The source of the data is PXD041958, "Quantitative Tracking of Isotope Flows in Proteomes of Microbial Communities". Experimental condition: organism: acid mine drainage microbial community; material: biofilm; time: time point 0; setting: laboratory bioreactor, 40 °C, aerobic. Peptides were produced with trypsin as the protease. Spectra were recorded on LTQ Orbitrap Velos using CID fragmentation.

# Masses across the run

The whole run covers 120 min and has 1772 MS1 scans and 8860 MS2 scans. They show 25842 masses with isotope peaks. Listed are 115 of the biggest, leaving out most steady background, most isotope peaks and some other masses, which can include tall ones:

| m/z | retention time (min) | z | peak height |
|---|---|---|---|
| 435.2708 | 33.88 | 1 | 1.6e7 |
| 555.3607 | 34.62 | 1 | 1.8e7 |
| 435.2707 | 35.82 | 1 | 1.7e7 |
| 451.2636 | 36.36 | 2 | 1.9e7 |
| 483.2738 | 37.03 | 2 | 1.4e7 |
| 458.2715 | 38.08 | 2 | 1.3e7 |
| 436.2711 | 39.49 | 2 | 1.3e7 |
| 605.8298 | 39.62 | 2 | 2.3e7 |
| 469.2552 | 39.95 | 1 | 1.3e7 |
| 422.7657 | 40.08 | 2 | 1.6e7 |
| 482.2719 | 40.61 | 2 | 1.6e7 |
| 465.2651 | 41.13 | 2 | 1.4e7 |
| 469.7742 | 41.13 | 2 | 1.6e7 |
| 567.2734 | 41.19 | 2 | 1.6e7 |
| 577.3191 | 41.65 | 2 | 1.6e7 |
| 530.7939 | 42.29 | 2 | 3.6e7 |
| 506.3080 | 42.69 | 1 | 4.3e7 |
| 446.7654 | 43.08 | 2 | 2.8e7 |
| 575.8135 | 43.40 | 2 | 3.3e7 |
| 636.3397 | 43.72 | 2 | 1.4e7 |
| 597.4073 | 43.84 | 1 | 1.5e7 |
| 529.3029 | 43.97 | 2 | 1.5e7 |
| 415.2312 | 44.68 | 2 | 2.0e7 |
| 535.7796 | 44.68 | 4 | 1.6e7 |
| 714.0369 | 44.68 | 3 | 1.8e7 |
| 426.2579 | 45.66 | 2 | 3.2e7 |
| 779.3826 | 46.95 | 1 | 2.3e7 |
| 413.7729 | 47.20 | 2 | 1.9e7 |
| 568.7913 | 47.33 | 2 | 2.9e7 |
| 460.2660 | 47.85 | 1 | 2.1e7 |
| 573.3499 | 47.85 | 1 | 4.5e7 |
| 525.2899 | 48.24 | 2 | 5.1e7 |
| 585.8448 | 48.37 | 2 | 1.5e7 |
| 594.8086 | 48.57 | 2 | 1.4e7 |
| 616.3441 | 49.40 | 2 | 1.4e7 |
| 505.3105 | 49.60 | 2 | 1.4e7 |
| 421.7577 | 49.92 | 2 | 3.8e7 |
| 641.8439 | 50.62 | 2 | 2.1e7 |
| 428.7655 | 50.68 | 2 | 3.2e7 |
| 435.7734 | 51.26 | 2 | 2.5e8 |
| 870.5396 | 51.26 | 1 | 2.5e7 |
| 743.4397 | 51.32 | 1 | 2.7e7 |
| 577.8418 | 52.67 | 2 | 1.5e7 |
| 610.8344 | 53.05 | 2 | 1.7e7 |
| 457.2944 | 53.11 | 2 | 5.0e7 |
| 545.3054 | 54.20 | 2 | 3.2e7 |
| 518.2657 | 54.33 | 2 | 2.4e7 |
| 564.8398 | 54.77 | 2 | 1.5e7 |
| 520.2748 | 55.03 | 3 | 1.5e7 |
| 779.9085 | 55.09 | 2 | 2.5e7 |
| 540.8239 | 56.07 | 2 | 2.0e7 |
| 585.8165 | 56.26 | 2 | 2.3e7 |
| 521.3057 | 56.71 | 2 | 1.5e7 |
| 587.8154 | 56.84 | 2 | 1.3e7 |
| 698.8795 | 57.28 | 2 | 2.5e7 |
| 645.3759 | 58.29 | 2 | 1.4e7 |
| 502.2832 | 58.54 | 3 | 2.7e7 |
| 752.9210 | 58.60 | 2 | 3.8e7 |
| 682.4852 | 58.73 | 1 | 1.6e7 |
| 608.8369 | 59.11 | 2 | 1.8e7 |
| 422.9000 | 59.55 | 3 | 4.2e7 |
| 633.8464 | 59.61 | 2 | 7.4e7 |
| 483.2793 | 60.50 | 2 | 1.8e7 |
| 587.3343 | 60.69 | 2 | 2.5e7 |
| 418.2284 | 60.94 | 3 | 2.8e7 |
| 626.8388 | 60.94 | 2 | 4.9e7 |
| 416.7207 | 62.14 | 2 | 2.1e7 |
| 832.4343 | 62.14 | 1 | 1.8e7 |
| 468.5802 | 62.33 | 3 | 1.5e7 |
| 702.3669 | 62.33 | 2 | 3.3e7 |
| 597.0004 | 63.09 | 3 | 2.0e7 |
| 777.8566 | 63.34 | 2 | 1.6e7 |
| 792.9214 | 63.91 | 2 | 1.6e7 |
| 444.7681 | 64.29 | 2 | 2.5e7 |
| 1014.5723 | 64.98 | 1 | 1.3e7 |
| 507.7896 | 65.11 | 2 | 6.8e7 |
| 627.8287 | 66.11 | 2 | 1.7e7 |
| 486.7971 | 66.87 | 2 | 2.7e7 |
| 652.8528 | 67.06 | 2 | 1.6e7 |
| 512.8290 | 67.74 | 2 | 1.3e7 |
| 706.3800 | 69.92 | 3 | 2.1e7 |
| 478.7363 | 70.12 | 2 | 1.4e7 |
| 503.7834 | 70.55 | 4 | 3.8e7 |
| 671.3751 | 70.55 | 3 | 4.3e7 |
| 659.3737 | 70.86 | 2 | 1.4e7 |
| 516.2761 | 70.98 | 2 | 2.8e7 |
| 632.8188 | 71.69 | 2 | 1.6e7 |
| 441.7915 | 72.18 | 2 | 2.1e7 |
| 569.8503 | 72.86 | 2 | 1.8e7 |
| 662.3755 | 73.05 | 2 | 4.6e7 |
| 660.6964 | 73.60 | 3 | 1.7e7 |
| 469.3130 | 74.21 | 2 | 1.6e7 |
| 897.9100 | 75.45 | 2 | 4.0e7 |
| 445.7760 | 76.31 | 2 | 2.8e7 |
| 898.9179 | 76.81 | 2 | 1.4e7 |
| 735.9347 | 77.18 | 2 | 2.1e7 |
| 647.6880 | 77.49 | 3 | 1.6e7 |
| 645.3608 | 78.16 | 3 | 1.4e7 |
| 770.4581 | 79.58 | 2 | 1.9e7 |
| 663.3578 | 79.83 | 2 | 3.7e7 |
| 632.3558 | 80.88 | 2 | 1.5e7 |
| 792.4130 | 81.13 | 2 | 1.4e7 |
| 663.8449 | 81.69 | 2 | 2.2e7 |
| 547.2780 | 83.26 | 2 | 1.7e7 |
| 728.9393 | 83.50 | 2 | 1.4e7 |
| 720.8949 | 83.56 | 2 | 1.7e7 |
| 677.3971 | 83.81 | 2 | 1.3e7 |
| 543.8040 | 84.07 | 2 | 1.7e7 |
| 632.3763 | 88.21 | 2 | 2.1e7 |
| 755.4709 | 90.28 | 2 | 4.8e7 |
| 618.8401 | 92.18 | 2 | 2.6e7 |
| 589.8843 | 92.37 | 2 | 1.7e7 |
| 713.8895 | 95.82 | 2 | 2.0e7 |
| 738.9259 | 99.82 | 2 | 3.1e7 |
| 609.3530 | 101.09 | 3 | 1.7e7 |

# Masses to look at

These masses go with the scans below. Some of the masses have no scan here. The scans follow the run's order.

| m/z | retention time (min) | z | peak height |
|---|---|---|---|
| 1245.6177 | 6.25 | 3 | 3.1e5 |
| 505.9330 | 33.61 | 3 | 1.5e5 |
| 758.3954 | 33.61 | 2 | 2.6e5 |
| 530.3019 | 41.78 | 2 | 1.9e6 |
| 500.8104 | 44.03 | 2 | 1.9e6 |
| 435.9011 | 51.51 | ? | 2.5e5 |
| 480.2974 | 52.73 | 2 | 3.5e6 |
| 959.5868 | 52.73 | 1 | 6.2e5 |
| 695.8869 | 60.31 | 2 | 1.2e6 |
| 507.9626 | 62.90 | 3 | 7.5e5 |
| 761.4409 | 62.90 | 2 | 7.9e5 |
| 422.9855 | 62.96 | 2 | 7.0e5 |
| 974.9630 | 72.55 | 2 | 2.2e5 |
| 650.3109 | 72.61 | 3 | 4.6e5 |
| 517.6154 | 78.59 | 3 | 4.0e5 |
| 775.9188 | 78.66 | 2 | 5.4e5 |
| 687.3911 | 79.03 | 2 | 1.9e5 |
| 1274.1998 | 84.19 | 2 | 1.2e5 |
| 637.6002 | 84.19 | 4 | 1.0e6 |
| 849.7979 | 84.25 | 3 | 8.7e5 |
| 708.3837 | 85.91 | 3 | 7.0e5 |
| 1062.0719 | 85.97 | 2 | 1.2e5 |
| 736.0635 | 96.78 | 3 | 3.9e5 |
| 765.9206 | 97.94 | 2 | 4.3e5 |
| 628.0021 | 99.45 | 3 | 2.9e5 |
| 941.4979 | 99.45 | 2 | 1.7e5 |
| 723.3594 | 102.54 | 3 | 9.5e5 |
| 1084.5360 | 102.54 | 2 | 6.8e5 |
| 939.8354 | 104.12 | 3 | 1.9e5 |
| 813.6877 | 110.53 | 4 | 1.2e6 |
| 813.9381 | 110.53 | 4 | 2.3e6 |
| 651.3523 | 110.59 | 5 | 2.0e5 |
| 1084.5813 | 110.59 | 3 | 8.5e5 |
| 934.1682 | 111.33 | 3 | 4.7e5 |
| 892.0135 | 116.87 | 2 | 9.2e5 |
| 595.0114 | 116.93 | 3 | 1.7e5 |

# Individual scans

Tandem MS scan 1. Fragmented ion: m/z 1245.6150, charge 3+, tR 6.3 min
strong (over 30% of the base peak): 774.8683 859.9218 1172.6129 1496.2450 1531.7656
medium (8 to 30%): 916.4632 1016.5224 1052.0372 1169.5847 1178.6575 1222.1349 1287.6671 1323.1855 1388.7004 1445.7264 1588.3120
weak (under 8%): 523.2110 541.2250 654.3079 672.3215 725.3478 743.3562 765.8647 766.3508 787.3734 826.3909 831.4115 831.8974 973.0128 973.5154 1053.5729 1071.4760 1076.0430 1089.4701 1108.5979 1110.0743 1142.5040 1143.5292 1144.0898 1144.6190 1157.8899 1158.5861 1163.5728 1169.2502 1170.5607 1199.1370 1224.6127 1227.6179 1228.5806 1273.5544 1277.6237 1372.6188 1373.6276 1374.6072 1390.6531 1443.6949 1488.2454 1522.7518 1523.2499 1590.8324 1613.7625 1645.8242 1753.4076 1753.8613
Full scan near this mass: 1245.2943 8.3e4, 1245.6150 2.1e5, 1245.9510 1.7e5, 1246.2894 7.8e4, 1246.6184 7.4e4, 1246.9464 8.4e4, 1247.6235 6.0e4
Explained peaks: y13++ at 774.8683; y14++ at 831.4115; y15++ at 859.9218; y16++ at 916.4632; y17++ at 973.0128; y18++ at 1016.5224; y19++ at 1052.0372; y22++ at 1172.6129; y23++ at 1222.1349; y24++ at 1287.6671; y25++ at 1323.1855; y26++ at 1388.7004; y27++ at 1445.7264; y28++ at 1496.2450; y29++ at 1531.7656; y30++ at 1588.3120; y31++ at 1645.8242; y34+++ at 1169.2502; b7 at 672.3215; b8 at 743.3562; y13-H2O++ at 765.8647; y13-NH3++ at 766.3508; y29-H2O++ at 1522.7518; y29-NH3++ at 1523.2499; b6-H2O at 541.2250; b7-H2O at 654.3079; b8-H2O at 725.3478; b9-H2O at 826.3909; b11-H2O at 1071.4760; b12-H2O at 1142.5040; b13-H2O at 1273.5544; b14-H2O at 1372.6188; b17-H2O at 1613.7625; y17++ M+1 at 973.5154; y34+++ M+1 at 1169.5847; b14-H2O M+1 at 1373.6276
Possible sequences: {"EVGGTDLATNMAMVGAIASILGIPSMESLEQ(+0.98)SVRER with an M+1 precursor": 0.90}

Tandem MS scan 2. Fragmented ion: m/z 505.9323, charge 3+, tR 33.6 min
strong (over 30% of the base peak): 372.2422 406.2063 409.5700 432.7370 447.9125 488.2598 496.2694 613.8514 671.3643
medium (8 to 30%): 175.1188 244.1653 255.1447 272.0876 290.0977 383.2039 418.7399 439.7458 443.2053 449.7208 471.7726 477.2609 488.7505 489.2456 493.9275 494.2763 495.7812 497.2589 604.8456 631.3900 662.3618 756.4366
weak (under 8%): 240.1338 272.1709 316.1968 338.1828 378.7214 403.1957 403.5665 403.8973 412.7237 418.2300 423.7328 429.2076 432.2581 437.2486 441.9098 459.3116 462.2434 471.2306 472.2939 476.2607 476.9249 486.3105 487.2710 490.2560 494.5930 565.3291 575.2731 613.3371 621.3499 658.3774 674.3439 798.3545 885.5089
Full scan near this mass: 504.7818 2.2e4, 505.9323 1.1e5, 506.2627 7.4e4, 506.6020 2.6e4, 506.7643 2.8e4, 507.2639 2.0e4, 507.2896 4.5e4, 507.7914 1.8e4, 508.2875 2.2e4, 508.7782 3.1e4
Explained peaks: y1 at 175.1188; y6 at 631.3900; y6++ at 316.1968; y9++ at 472.2939; y11++ at 565.3291; y12++ at 613.8514; y12+++ at 409.5700; y13++ at 671.3643; y13+++ at 447.9125; y14+++ at 476.9249; b3 at 290.0977; b9++ at 443.2053; y12-H2O++ at 604.8456; y13-H2O++ at 662.3618; b3-H2O at 272.0876; y14+++ M+1 at 477.2609
Possible sequences: {"SSDPADRGVGTAVKR": 0.90}

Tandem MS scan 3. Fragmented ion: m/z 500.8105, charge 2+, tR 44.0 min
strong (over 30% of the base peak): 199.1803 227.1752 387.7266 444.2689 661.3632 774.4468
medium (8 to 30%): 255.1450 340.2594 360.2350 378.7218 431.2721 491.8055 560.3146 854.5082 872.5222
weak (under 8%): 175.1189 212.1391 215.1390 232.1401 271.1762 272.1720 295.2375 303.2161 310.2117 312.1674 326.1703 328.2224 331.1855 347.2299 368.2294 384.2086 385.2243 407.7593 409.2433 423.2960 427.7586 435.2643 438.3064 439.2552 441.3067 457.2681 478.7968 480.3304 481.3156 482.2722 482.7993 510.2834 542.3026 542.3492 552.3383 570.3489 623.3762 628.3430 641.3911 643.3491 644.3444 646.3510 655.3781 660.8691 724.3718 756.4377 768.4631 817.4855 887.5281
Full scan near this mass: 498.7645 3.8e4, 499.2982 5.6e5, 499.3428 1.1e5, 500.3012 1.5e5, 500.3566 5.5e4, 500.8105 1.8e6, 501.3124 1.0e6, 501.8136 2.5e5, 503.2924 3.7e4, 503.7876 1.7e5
Explained peaks: y2 at 303.2161; y3 at 360.2350; y4 at 431.2721; y5 at 560.3146; y6 at 661.3632; y6++ at 331.1855; y7 at 774.4468; y7++ at 387.7266; y8 at 887.5281; y8++ at 444.2689; b2 at 227.1752; b3 at 340.2594; b4 at 441.3067; b5 at 570.3489; b6 at 641.3911; b8 at 854.5082; b8++ at 427.7586; y5-H2O at 542.3026; y6-H2O at 643.3491; y7-H2O at 756.4377; y7-H2O++ at 378.7218; y8-H2O++ at 435.2643; b4-H2O at 423.2960; b5-H2O at 552.3383; b6-H2O at 623.3762; a2 at 199.1803; precursor-H2O++ at 491.8055; internal-LT at 215.1390; internal-LLT-H2O at 310.2117; internal-LLT at 328.2224; internal-LLTE at 457.2681
Possible sequences: {"ILLTEAGRK": 0.99}

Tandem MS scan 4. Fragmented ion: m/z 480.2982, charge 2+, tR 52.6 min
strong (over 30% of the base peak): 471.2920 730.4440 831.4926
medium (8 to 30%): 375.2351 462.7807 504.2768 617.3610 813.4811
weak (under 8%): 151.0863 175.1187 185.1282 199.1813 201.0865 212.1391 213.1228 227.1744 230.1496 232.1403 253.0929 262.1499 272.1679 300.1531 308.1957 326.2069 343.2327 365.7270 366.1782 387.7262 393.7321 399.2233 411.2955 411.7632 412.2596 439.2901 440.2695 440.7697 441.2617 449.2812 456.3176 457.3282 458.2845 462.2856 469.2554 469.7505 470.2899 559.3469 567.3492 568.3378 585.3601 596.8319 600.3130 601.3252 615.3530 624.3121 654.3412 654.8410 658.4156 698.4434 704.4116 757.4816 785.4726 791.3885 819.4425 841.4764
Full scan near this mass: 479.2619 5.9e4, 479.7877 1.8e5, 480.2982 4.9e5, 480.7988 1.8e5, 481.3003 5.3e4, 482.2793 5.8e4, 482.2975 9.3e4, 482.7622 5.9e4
Explained peaks: y1 at 175.1187; y2 at 262.1499; y3 at 375.2351; y4 at 504.2768; y5 at 617.3610; y6 at 730.4440; y6++ at 365.7270; y7 at 831.4926; b2 at 230.1496; b3 at 343.2327; b4 at 456.3176; b5 at 585.3601; b6 at 698.4434; b7 at 785.4726; y7-H2O at 813.4811; b2-H2O at 212.1391; b2-NH3 at 213.1228; b3-NH3 at 326.2069; b4-NH3 at 439.2901; b5-H2O at 567.3492; b5-NH3 at 568.3378; a7 at 757.4816; precursor-H2O++ at 471.2920; internal-LL-CO at 199.1813; internal-LL at 227.1744
Possible sequences: {"KTLLQ(+0.98)ISR": 0.99}

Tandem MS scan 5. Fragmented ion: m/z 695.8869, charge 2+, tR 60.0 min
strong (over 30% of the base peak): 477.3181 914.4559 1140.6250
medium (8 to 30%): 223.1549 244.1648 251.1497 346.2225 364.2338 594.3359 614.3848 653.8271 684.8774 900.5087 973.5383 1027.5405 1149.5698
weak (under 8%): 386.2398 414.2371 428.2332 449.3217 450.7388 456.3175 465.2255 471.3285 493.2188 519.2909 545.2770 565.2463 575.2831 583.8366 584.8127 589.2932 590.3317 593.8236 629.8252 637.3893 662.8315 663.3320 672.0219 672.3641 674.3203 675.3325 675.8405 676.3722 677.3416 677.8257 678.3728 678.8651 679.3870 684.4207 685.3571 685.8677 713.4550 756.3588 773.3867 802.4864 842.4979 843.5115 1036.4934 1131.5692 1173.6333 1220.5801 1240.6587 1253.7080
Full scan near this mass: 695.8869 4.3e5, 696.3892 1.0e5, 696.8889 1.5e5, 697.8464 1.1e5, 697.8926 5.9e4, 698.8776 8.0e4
Explained peaks: y7 at 589.2932; y10 at 914.4559; y11 at 1027.5405; y12 at 1140.6250; y13 at 1253.7080; b2 at 251.1497; b3 at 364.2338; b4 at 477.3181; b7 at 802.4864; b12 at 1173.6333; b3-H2O at 346.2225; a2 at 223.1549; a4 at 449.3217
Possible sequences: {"HILLPEVGGAGQ(+0.98)AK": 0.85}

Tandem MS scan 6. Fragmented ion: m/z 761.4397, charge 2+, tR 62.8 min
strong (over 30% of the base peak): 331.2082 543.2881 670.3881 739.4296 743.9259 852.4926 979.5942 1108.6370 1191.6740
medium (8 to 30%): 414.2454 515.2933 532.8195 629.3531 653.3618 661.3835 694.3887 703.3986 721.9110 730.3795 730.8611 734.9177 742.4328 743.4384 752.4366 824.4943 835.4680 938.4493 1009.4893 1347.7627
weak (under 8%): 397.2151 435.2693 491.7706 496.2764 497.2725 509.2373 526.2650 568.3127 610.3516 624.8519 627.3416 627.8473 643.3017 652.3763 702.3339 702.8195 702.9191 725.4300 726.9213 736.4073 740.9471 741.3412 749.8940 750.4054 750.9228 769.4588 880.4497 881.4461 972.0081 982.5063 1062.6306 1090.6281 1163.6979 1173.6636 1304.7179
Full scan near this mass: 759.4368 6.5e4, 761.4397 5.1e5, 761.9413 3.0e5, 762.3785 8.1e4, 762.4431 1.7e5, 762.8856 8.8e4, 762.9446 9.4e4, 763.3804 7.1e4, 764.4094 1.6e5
Explained peaks: y3 at 331.2082; y6 at 670.3881; y7 at 769.4588; y9 at 979.5942; y10 at 1108.6370; y12++ at 661.3835; b4 at 414.2454; b5 at 543.2881; b8 at 852.4926; b10 at 1062.6306; b11 at 1191.6740; b12++ at 624.8519; b13 at 1347.7627; y6-H2O at 652.3763; y6-NH3 at 653.3618; y10-H2O at 1090.6281; y13-NH3++ at 703.3986; b4-NH3 at 397.2151; b5-NH3 at 526.2650; b8-NH3 at 835.4680; b11-H2O at 1173.6636; a5 at 515.2933; a8 at 824.4943; precursor-H2O++ at 752.4366; internal-PLEGV at 496.2764
Possible sequences: {"VTGREPLVPLEGVR": 0.99}

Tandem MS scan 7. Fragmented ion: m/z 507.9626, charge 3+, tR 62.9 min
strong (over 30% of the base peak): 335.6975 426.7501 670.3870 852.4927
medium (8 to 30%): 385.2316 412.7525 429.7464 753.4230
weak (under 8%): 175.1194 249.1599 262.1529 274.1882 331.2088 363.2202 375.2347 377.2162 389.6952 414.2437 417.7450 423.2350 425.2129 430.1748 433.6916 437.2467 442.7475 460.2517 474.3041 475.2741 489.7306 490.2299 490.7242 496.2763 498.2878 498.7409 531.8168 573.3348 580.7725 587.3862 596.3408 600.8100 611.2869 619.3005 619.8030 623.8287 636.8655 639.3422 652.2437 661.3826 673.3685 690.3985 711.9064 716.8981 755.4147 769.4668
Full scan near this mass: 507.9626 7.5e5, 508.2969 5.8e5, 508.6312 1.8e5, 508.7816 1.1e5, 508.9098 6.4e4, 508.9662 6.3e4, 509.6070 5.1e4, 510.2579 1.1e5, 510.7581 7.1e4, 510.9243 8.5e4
The same neutral mass as scan 6, in a different charge state and at about the same time. Recurring here: scan 6's b4, b8, y3, y6 and y12++.
Explained peaks: y1 at 175.1194; y2 at 274.1882; y3 at 331.2088; y4 at 460.2517; y5 at 573.3348; y6 at 670.3870; y6++ at 335.6975; y7++ at 385.2316; y12++ at 661.3826; y13++ at 711.9064; b4 at 414.2437; b7 at 753.4230; b7++ at 377.2162; b8 at 852.4927; b8++ at 426.7501; b9++ at 475.2741; b10++ at 531.8168; b11++ at 596.3408; b8-H2O++ at 417.7450; internal-PLEGV at 496.2763
Possible sequences: {"VTGREPLVPLEGVR": 0.99}

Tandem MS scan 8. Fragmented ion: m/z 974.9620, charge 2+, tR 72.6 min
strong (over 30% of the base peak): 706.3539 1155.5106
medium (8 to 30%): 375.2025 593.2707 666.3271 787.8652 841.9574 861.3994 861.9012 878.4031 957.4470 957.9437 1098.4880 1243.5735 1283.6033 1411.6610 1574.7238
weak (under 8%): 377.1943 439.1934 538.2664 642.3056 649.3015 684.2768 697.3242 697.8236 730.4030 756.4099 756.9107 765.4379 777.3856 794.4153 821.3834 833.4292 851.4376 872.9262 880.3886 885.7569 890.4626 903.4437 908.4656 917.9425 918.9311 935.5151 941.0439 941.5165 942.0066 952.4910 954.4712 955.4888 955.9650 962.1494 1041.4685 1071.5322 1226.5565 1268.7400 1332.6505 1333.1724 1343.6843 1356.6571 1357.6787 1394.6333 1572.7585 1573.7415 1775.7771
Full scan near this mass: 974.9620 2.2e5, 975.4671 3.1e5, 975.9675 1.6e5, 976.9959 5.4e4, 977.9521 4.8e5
Explained peaks: y3 at 377.1943; y5 at 593.2707; y6 at 706.3539; y7 at 821.3834; y8 at 878.4031; y9 at 1041.4685; y10 at 1098.4880; y11 at 1155.5106; y12 at 1283.6033; y12++ at 642.3056; y13 at 1411.6610; y14 at 1574.7238; y14++ at 787.8652; y15++ at 861.3994; y16++ at 917.9425; b3 at 375.2025; b4 at 538.2664; b5 at 666.3271; b6 at 794.4153; b7 at 851.4376; b8 at 908.4656; b9 at 1071.5322; b11 at 1243.5735; b12 at 1356.6571; y13-NH3 at 1394.6333; y13-H2O++ at 697.3242; y13-NH3++ at 697.8236; b5-NH3 at 649.3015; b6-NH3 at 777.3856; b7-H2O at 833.4292; b11-NH3 at 1226.5565; y15++ M+1 at 861.9012
Possible sequences: {"NLFYQKGGYGDISEMAR": 0.99}

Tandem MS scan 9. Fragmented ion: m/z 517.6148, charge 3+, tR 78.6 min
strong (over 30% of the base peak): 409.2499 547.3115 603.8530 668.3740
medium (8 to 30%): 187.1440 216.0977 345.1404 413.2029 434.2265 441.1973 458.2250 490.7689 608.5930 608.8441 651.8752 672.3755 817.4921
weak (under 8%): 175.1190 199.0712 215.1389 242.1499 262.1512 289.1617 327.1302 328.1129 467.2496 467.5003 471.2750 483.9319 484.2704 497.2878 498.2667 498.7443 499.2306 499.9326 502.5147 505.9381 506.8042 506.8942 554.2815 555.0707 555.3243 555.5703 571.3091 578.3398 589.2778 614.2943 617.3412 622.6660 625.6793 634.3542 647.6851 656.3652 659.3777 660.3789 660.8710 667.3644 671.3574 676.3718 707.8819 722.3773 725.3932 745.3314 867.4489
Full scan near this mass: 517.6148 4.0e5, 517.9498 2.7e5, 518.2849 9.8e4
Explained peaks: y1 at 175.1190; y6 at 867.4489; y6++ at 434.2265; y7++ at 490.7689; y8++ at 547.3115; y9++ at 603.8530; y10++ at 668.3740; y11++ at 725.3932; y11+++ at 483.9319; b2 at 216.0977; b3 at 345.1404; b4 at 458.2250; b5 at 571.3091; b2-NH3 at 199.0712; b3-H2O at 327.1302; b3-NH3 at 328.1129; b4-NH3 at 441.1973; b5-NH3 at 554.2815; b6-NH3 at 667.3644; y11+++ M+1 at 484.2704
Possible sequences: {"TNEILLPFYRER": 0.99}

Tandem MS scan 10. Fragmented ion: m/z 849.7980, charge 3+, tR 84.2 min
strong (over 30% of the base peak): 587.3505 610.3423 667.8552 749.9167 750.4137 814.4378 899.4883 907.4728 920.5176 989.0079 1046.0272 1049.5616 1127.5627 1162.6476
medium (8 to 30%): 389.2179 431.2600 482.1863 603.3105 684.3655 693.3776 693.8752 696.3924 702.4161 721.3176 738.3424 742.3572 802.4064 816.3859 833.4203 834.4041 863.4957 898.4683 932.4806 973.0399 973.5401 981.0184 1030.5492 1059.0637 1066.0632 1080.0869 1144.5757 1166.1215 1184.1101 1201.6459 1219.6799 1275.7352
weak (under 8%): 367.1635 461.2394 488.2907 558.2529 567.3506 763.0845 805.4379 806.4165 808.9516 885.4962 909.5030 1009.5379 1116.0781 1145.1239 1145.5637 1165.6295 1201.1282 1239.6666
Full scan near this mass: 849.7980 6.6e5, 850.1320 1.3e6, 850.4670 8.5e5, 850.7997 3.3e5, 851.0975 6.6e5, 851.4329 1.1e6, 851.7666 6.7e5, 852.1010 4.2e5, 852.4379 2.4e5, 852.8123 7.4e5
Explained peaks: y4 at 431.2600; y6 at 587.3505; y7 at 750.4137; y8 at 863.4957; y9 at 920.5176; y10 at 1049.5616; y11 at 1162.6476; y12 at 1275.7352; y13++ at 702.4161; y18++ at 973.0399; y19++ at 1030.5492; y20++ at 1080.0869; y21+++ at 763.0845; b3 at 389.2179; b4 at 488.2907; b5 at 603.3105; b8 at 932.4806; b10 at 1144.5757; b12++ at 693.3776; b13++ at 749.9167; b14++ at 814.4378; b16++ at 899.4883; b17++ at 981.0184; b18++ at 1009.5379; b19++ at 1059.0637; b20++ at 1116.0781; b21++ at 1165.6295; b22++ at 1201.1282; b12-H2O++ at 684.3655; b14-H2O++ at 805.4379; internal-PDKIL at 567.3506; internal-PDKILE at 696.3924; b12++ M+1 at 693.8752; y18++ M+1 at 973.5401; b21++ M+1 at 1166.1215
Possible sequences: {"IFQVDKSNPDKILEGIYGVNVAK": 0.99}

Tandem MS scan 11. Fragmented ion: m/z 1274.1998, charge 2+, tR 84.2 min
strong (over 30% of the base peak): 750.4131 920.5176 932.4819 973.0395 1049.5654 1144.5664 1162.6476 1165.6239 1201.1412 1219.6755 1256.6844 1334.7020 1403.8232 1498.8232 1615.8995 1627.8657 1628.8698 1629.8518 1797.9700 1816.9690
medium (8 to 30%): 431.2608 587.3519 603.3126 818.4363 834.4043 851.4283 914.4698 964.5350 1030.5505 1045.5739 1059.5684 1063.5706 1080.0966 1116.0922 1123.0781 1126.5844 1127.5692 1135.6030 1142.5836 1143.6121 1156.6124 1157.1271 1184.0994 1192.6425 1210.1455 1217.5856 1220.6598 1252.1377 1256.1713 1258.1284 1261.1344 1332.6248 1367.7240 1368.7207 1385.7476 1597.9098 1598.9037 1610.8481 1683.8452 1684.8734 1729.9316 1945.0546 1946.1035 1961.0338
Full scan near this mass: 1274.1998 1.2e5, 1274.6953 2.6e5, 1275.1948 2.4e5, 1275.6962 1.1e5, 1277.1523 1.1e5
The same neutral mass as scan 10, in a different charge state and at about the same time. The peaks in common include scan 10's y6, y7, y9, y10, y11, y18++, y19++ and y20++.
Explained peaks: y4 at 431.2608; y6 at 587.3519; y7 at 750.4131; y9 at 920.5176; y10 at 1049.5654; y11 at 1162.6476; y13 at 1403.8232; y15 at 1615.8995; y16 at 1729.9316; y17 at 1816.9690; y18 at 1945.0546; y18++ at 973.0395; y19++ at 1030.5505; y20++ at 1080.0966; b5 at 603.3126; b7 at 818.4363; b8 at 932.4819; b10 at 1144.5664; b12 at 1385.7476; b13 at 1498.8232; b14 at 1627.8657; b15 at 1684.8734; b16 at 1797.9700; b17 at 1961.0338; b20++ at 1116.0922; b21++ at 1165.6239; b22++ at 1201.1412; y15-H2O at 1597.9098; y18-NH3++ at 964.5350; y21-NH3++ at 1135.6030; b8-H2O at 914.4698; b12-H2O at 1367.7240; b12-NH3 at 1368.7207; b14-NH3 at 1610.8481; b21-H2O++ at 1156.6124; b22-NH3++ at 1192.6425; y15-H2O M+1 at 1598.9037; b14 M+1 at 1628.8698
Possible sequences: {"IFQVDKSNPDKILEGIYGVNVAK": 0.90}

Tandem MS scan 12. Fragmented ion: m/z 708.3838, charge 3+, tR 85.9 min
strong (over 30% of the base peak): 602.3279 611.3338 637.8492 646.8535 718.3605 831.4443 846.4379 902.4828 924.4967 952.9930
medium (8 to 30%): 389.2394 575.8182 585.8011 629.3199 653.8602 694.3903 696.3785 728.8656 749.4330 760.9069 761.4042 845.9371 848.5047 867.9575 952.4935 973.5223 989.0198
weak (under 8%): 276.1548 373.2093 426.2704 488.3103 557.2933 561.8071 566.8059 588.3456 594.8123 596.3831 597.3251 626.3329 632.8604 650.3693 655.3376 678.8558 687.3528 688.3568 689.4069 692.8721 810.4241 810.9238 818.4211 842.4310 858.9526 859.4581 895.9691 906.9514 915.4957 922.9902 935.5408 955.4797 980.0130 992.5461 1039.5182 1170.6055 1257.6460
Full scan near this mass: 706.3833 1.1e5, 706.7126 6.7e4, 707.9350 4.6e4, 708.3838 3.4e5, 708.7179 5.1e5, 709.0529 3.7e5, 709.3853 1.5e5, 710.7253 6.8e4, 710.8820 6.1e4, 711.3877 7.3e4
Explained peaks: y2 at 276.1548; y3 at 389.2394; y4 at 488.3103; y6 at 718.3605; y7 at 831.4443; y8 at 902.4828; y9 at 973.5223; y12++ at 594.8123; y16++ at 810.9238; b6 at 650.3693; b7 at 749.4330; b8 at 848.5047; b9 at 935.5408; b10 at 992.5461; b12++ at 575.8182; b13++ at 611.3338; b14++ at 646.8535; b16++ at 760.9069; b17++ at 818.4211; b18++ at 867.9575; b19++ at 924.4967; b20++ at 989.0198; y11-H2O++ at 557.2933; y12-H2O at 1170.6055; y12-H2O++ at 585.8011; y13-H2O at 1257.6460; y13-H2O++ at 629.3199; y14-H2O++ at 678.8558; y19-H2O++ at 922.9902; b12-H2O++ at 566.8059; b13-H2O++ at 602.3279; b14-H2O++ at 637.8492; b15-H2O++ at 694.3903; b18-H2O++ at 858.9526; b19-H2O++ at 915.4957; b20-H2O++ at 980.0130; b16++ M+1 at 761.4042; b18-H2O++ M+1 at 859.4581
Possible sequences: {"FLGKGFVVSGGTAALDN(+0.98)VIEK": 0.95}

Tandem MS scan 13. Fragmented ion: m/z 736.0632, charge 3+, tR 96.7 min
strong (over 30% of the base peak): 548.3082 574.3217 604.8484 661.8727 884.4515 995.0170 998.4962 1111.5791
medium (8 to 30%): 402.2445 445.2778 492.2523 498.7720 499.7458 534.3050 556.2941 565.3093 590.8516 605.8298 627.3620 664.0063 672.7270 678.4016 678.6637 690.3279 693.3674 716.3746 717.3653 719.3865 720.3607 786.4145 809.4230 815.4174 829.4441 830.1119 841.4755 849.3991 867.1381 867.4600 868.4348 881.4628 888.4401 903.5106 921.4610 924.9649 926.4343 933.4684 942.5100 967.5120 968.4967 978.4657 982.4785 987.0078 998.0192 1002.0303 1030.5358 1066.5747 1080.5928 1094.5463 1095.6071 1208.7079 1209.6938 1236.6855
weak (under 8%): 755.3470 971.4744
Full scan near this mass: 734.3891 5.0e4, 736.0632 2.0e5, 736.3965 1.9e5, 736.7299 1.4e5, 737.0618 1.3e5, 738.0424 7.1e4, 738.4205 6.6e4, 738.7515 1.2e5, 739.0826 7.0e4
Explained peaks: y4 at 445.2778; y5 at 574.3217; y7 at 884.4515; y8 at 998.4962; y8++ at 499.7458; y9 at 1111.5791; y9++ at 556.2941; y10++ at 605.8298; y16++ at 933.4684; b9++ at 498.7720; b10 at 1095.6071; b10++ at 548.3082; b11++ at 604.8484; b12++ at 661.8727; b15++ at 881.4628; b17++ at 995.0170; b18++ at 1030.5358; y6-NH3 at 720.3607; y9-NH3 at 1094.5463; y16-NH3++ at 924.9649
Possible sequences: {"VIKPSVDQEVINFYENLAK": 0.99}

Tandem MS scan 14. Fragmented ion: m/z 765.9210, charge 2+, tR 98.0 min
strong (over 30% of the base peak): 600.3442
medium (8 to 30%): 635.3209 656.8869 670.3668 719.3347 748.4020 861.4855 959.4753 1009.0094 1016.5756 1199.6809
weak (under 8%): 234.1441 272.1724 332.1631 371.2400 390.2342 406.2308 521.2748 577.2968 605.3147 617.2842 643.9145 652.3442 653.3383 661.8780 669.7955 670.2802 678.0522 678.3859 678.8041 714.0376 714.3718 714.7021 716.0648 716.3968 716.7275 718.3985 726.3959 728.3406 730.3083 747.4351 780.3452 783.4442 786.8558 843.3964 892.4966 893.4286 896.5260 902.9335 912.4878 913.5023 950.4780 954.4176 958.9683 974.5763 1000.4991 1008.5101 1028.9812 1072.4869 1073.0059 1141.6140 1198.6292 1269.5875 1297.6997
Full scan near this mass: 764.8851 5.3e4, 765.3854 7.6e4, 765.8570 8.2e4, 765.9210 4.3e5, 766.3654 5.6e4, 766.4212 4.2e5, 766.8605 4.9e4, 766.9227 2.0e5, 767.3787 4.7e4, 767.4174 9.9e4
Explained peaks: y2 at 234.1441; y4 at 390.2342; y5 at 521.2748; y6 at 635.3209; y7 at 748.4020; y8 at 861.4855; y9 at 974.5763; y11 at 1199.6809; y11++ at 600.3442; y12++ at 656.8869; b3 at 332.1631; b7 at 783.4442; b8 at 896.5260; b10 at 1141.6140; b11 at 1198.6292; b12 at 1297.6997; b6-H2O at 652.3442; b6-NH3 at 653.3383
Possible sequences: {"SMLPQILLNMGVSK": 0.99}

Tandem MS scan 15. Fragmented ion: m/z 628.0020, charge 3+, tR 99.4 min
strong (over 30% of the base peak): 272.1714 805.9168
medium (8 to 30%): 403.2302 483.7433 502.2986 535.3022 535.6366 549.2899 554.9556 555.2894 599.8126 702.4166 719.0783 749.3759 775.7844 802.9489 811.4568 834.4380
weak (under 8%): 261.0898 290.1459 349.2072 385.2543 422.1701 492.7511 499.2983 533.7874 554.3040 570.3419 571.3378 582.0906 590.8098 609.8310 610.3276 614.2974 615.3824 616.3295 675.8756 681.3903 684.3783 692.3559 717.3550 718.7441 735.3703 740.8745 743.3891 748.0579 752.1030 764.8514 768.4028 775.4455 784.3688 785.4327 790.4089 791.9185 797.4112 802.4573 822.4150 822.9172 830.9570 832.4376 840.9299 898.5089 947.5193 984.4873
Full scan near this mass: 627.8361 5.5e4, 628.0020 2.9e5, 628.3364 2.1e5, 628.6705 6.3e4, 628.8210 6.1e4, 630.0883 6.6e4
Explained peaks: y2 at 272.1714; y3 at 385.2543; y4 at 499.2983; y6 at 684.3783; y7 at 785.4327; y8 at 898.5089; y15++ at 811.4568; b2 at 261.0898; b7 at 784.3688; b9 at 984.4873; y7-NH3 at 768.4028; y15-H2O++ at 802.4573; y15-NH3++ at 802.9489
Possible sequences: {"MEPPCLITVLTNANIPR": 0.99}

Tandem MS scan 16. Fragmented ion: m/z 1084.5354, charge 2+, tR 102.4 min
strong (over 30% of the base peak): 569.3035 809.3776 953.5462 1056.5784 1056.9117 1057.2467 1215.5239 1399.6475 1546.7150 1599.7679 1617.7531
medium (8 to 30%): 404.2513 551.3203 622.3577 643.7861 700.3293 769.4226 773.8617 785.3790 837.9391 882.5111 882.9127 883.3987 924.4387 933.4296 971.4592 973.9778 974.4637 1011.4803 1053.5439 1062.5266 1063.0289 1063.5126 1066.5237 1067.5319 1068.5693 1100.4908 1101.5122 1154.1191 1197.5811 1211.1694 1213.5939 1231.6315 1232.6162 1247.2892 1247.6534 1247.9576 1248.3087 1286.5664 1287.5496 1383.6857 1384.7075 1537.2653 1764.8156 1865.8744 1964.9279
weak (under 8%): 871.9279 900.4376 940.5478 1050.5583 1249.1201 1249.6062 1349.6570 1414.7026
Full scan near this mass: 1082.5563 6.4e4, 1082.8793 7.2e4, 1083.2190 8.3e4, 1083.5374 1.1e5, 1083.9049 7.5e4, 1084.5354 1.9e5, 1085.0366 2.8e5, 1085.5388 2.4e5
Explained peaks: y4 at 404.2513; y5 at 551.3203; y6 at 622.3577; y7 at 769.4226; y8 at 882.5111; y9 at 953.5462; y10 at 1068.5693; y12 at 1383.6857; y14 at 1599.7679; b5 at 569.3035; b7 at 785.3790; b8 at 971.4592; b9 at 1100.4908; b10 at 1215.5239; b11 at 1286.5664; b11++ at 643.7861; b12 at 1399.6475; b12++ at 700.3293; b13 at 1546.7150; b13++ at 773.8617; b14 at 1617.7531; b14++ at 809.3776; b15 at 1764.8156; b15++ at 882.9127; b16 at 1865.8744; b16++ at 933.4296; b17 at 1964.9279; b18++ at 1011.4803; y10-H2O at 1050.5583; b16-H2O++ at 924.4387; b17-H2O++ at 973.9778; b17-NH3++ at 974.4637
Possible sequences: {"RVPTDSEWEDALFAFTVGK": 0.99}

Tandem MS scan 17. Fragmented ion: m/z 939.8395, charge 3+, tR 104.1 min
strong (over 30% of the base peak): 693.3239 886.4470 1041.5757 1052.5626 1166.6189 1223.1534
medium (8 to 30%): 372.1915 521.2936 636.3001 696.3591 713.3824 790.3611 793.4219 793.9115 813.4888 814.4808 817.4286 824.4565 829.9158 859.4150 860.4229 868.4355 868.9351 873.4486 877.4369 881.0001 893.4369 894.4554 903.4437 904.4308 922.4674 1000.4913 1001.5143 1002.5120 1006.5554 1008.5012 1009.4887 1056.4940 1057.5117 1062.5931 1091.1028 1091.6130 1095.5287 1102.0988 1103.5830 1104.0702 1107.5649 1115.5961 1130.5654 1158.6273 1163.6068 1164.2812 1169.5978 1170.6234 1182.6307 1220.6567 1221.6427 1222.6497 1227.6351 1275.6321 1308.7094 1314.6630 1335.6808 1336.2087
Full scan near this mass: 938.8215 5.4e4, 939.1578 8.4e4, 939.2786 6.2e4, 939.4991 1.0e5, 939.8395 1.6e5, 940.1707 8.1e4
Explained peaks: y6 at 636.3001; y7 at 693.3239; y9 at 893.4369; y10 at 1056.4940; y11 at 1169.5978; y20++ at 1052.5626; y21++ at 1102.0988; y22++ at 1166.6189; y23++ at 1223.1534; b4 at 372.1915; b7 at 713.3824; b16++ at 824.4565; b17++ at 881.0001; b20++ at 1062.5931; b21++ at 1091.1028; b24++ at 1221.6427; b26++ at 1335.6808; b7-NH3 at 696.3591; b8-NH3 at 793.4219; b21++ M+1 at 1091.6130
Possible sequences: {"NSGLIEVPAGTPLREIIYSIGGGM(+15.99)VEK with an M+1 precursor": 0.90}

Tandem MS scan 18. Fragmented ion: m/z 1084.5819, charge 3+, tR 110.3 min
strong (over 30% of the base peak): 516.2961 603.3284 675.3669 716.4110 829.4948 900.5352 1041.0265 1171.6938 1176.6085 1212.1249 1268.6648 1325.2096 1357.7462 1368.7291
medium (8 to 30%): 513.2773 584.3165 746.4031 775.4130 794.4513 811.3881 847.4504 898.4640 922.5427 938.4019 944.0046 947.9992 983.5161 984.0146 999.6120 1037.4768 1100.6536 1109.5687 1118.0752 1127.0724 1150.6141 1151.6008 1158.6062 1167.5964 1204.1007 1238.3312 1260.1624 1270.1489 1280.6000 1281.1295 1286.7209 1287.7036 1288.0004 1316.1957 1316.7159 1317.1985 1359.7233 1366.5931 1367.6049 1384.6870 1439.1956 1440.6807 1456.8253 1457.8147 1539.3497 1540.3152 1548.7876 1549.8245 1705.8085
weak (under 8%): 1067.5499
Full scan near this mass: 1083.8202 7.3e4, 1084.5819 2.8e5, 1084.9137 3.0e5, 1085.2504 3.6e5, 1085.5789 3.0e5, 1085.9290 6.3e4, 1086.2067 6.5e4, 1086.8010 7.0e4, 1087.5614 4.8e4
Explained peaks: y4 at 516.2961; y5 at 603.3284; y6 at 716.4110; y7 at 829.4948; y8 at 900.5352; y9 at 999.6120; y10 at 1100.6536; y11 at 1171.6938; y12 at 1286.7209; y13 at 1357.7462; y14 at 1456.8253; b5 at 513.2773; b6 at 584.3165; b8 at 794.4513; b9 at 922.5427; b17++ at 898.4640; b18++ at 947.9992; b19++ at 983.5161; b20++ at 1041.0265; b22++ at 1127.0724; b23++ at 1176.6085; b24++ at 1212.1249; b25++ at 1268.6648; b26++ at 1325.2096; b27++ at 1368.7291; b21-H2O++ at 1067.5499; b22-H2O++ at 1118.0752; b23-H2O++ at 1167.5964; b25-NH3++ at 1260.1624; b26-H2O++ at 1316.1957; b27-H2O++ at 1359.7233; b19++ M+1 at 984.0146
Possible sequences: {"AVADRAPLKGQELTSEEVADATVALLSPLMR": 0.99}

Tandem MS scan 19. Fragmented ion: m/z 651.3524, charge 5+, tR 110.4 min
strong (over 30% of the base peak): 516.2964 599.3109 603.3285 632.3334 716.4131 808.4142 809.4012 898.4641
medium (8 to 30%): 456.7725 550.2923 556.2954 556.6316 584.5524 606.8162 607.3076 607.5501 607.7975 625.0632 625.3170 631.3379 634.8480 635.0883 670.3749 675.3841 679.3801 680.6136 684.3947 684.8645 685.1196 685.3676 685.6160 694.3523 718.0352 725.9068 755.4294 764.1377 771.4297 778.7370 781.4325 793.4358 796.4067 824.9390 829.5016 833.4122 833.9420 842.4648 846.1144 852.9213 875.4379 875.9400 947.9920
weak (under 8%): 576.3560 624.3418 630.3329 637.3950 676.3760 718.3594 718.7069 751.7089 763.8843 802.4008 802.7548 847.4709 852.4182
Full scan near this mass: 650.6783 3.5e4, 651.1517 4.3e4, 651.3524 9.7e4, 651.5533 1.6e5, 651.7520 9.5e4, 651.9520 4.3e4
Explained peaks: y4 at 516.2964; y5 at 603.3285; y6 at 716.4131; y7 at 829.5016; y13++ at 679.3801; y15++ at 793.4358; b13++ at 675.3841; b14++ at 725.9068; b16++ at 833.9420; b16+++ at 556.2954; b17++ at 898.4641; b17+++ at 599.3109; b18++ at 947.9920; b18+++ at 632.3334; b20+++ at 694.3523; b21+++ at 718.0352; b24+++ at 808.4142; b25+++ at 846.1144; y13-H2O++ at 670.3749; b16-H2O++ at 824.9390; b16+++ M+1 at 556.6316
Possible sequences: {"AVADRAPLKGQELTSEEVADATVALLSPLMR with an M+1 precursor": 0.90}

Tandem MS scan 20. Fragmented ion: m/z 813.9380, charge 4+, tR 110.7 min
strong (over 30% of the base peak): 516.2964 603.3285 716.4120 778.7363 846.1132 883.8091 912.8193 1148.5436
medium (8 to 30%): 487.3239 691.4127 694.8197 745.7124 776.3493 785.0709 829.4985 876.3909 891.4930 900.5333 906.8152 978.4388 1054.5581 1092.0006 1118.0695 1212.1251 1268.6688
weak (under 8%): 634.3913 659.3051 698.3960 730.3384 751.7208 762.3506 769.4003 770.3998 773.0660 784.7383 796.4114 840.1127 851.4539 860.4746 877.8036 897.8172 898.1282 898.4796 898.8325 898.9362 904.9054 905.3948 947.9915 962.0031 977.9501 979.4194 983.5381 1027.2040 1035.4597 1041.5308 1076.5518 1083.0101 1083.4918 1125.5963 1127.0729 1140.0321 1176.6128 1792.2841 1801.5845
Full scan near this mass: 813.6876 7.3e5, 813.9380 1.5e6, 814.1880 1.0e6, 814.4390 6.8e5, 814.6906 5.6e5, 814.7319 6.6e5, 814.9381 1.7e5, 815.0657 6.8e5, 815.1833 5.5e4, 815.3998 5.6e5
Explained peaks: y4 at 516.2964; y5 at 603.3285; y6 at 716.4120; y7 at 829.4985; y8 at 900.5333; b18++ at 947.9915; b21++ at 1076.5518; b22++ at 1127.0729; b22+++ at 751.7208; b23++ at 1176.6128; b23+++ at 784.7383; b24++ at 1212.1251; b25++ at 1268.6688; b25+++ at 846.1132; b26+++ at 883.8091; b27+++ at 912.8193; y6-H2O at 698.3960; b22-H2O++ at 1118.0695; b23+++ M+1 at 785.0709
Possible sequences: {"AVADRAPLKGQELTSEEVADATVALLSPLMR with an M+1 precursor": 0.90}

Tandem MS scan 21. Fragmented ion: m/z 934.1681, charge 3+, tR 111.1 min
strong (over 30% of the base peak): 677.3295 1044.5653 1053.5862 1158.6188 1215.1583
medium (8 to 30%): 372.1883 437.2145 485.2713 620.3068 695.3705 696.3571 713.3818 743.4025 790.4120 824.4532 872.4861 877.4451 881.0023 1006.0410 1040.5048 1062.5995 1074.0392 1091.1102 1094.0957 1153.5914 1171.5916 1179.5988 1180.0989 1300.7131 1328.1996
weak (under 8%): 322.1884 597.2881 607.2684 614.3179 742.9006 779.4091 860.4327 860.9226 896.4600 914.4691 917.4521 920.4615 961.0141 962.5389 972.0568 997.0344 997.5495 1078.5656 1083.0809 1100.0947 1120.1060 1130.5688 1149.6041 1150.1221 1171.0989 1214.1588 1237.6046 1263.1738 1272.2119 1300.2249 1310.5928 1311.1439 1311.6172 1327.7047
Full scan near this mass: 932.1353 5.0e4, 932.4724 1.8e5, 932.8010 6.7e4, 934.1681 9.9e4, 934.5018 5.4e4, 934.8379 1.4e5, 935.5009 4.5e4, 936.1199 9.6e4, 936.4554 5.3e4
Explained peaks: y6 at 620.3068; y7 at 677.3295; y8 at 790.4120; y9 at 877.4451; y10 at 1040.5048; y11 at 1153.5914; y20++ at 1044.5653; y21++ at 1094.0957; y22++ at 1158.6188; y23++ at 1215.1583; y25++ at 1300.2249; b4 at 372.1883; b5 at 485.2713; b6 at 614.3179; b7 at 713.3818; b16++ at 824.4532; b17++ at 881.0023; b18++ at 962.5389; b19++ at 1006.0410; b20++ at 1062.5995; b21++ at 1091.1102; b25++ at 1263.1738; b26++ at 1327.7047; y22-H2O++ at 1149.6041; b6-NH3 at 597.2881; b7-H2O at 695.3705; b7-NH3 at 696.3571; b17-NH3++ at 872.4861; b19-H2O++ at 997.0344; b20-H2O++ at 1053.5862; b26++ M+1 at 1328.1996
Possible sequences: {"NSGLIEVPAGTPLREIIYSIGGGMVEK": 0.99}

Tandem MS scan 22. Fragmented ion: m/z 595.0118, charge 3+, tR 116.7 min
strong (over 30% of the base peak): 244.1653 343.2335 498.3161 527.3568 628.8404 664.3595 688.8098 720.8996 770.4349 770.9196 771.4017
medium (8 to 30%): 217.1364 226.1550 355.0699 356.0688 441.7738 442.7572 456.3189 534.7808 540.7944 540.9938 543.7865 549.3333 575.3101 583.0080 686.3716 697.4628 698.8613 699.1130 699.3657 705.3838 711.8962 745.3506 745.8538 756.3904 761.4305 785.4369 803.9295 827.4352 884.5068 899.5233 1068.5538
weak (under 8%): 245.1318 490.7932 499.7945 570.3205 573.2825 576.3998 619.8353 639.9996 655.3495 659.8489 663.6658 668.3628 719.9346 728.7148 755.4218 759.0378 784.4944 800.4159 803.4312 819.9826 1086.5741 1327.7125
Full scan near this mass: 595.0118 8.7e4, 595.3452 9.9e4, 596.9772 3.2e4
Explained peaks: y2 at 244.1653; y3 at 343.2335; y4 at 456.3189; y5 at 527.3568; y7 at 697.4628; y8 at 784.4944; y9 at 899.5233; y10++ at 499.7945; y11++ at 549.3333; y14++ at 719.9346; y16++ at 819.9826; b6 at 573.2825; b7 at 686.3716; b8 at 785.4369; b9 at 884.5068; b11 at 1086.5741; b14 at 1327.7125; y2-H2O at 226.1550; y10-H2O++ at 490.7932; b7-H2O at 668.3628; b11-H2O at 1068.5538
Possible sequences: {"SGSLDLIVVDSVAALVPK": 0.99}

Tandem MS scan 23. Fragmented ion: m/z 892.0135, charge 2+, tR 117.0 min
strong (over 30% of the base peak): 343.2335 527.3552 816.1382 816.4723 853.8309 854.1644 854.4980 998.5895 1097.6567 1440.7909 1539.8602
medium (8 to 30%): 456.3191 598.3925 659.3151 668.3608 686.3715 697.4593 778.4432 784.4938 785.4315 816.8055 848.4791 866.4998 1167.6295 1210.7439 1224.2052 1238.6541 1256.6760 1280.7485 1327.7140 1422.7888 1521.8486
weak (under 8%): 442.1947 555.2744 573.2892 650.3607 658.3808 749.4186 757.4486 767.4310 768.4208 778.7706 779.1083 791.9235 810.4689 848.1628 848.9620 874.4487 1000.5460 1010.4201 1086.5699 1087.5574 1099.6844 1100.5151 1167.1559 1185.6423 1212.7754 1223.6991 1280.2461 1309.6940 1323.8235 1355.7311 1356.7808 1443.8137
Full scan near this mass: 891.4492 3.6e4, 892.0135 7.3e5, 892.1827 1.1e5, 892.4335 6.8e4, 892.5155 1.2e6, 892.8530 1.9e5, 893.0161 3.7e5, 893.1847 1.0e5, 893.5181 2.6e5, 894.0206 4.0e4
The same neutral mass as scan 22, in a different charge state and at about the same time. Shared peaks include scan 22's b8, b11, b14, y3, y4, y5, y7 and y8.
Explained peaks: y3 at 343.2335; y4 at 456.3191; y5 at 527.3552; y6 at 598.3925; y7 at 697.4593; y8 at 784.4938; y10 at 998.5895; y11 at 1097.6567; y12 at 1210.7439; y13 at 1323.8235; b6 at 573.2892; b7 at 686.3715; b8 at 785.4315; b11 at 1086.5699; b12 at 1185.6423; b13 at 1256.6760; b14 at 1327.7140; b15 at 1440.7909; b16 at 1539.8602; b5-H2O at 442.1947; b6-H2O at 555.2744; b7-H2O at 668.3608; b8-H2O at 767.4310; b9-H2O at 866.4998; b12-H2O at 1167.6295; b13-H2O at 1238.6541; b14-H2O at 1309.6940; b15-H2O at 1422.7888; b16-H2O at 1521.8486; a7 at 658.3808; a8 at 757.4486
Possible sequences: {"SGSLDLIVVDSVAALVPK": 0.99}

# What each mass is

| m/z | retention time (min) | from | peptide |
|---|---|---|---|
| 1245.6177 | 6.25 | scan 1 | EVGGTDLATNMAMVGAIASILGIPSMESLEQ(+0.98)SVRER with an M+1 precursor |
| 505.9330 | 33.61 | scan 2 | SSDPADRGVGTAVKR |
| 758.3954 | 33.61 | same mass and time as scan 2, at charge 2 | SSDPADRGVGTAVKR |
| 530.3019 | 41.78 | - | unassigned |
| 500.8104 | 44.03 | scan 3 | ILLTEAGRK |
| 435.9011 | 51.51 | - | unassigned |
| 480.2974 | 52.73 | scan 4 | KTLLQ(+0.98)ISR |
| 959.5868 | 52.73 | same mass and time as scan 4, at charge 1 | KTLLQ(+0.98)ISR |
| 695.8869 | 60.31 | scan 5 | HILLPEVGGAGQ(+0.98)AK |
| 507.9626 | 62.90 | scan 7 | VTGREPLVPLEGVR |
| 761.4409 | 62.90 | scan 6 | VTGREPLVPLEGVR |
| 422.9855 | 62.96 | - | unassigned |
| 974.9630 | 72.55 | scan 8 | NLFYQKGGYGDISEMAR |
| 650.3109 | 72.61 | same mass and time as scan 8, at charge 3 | NLFYQKGGYGDISEMAR |
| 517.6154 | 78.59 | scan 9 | TNEILLPFYRER |
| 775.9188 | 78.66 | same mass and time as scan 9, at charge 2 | TNEILLPFYRER |
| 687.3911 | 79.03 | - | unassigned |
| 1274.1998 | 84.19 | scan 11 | IFQVDKSNPDKILEGIYGVNVAK |
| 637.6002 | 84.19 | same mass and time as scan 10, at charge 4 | IFQVDKSNPDKILEGIYGVNVAK |
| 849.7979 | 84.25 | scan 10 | IFQVDKSNPDKILEGIYGVNVAK |
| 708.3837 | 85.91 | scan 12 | FLGKGFVVSGGTAALDN(+0.98)VIEK |
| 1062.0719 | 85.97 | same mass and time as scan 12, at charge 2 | FLGKGFVVSGGTAALDN(+0.98)VIEK |
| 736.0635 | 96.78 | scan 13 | VIKPSVDQEVINFYENLAK |
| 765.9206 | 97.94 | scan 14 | SMLPQILLNMGVSK |
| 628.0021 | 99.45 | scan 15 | MEPPCLITVLTNANIPR |
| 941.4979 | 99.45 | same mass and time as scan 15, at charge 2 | MEPPCLITVLTNANIPR |
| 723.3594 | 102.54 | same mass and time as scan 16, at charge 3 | RVPTDSEWEDALFAFTVGK |
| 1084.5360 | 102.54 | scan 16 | RVPTDSEWEDALFAFTVGK |
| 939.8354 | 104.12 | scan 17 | NSGLIEVPAGTPLREIIYSIGGGM(+15.99)VEK with an M+1 precursor |
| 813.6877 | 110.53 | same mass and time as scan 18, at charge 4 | AVADRAPLKGQELTSEEVADATVALLSPLMR |
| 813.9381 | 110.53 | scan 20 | AVADRAPLKGQELTSEEVADATVALLSPLMR with an M+1 precursor |
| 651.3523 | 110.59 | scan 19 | AVADRAPLKGQELTSEEVADATVALLSPLMR with an M+1 precursor |
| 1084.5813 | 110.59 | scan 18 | AVADRAPLKGQELTSEEVADATVALLSPLMR |
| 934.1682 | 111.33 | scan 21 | NSGLIEVPAGTPLREIIYSIGGGMVEK |
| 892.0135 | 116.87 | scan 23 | SGSLDLIVVDSVAALVPK |
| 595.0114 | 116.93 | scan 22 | SGSLDLIVVDSVAALVPK |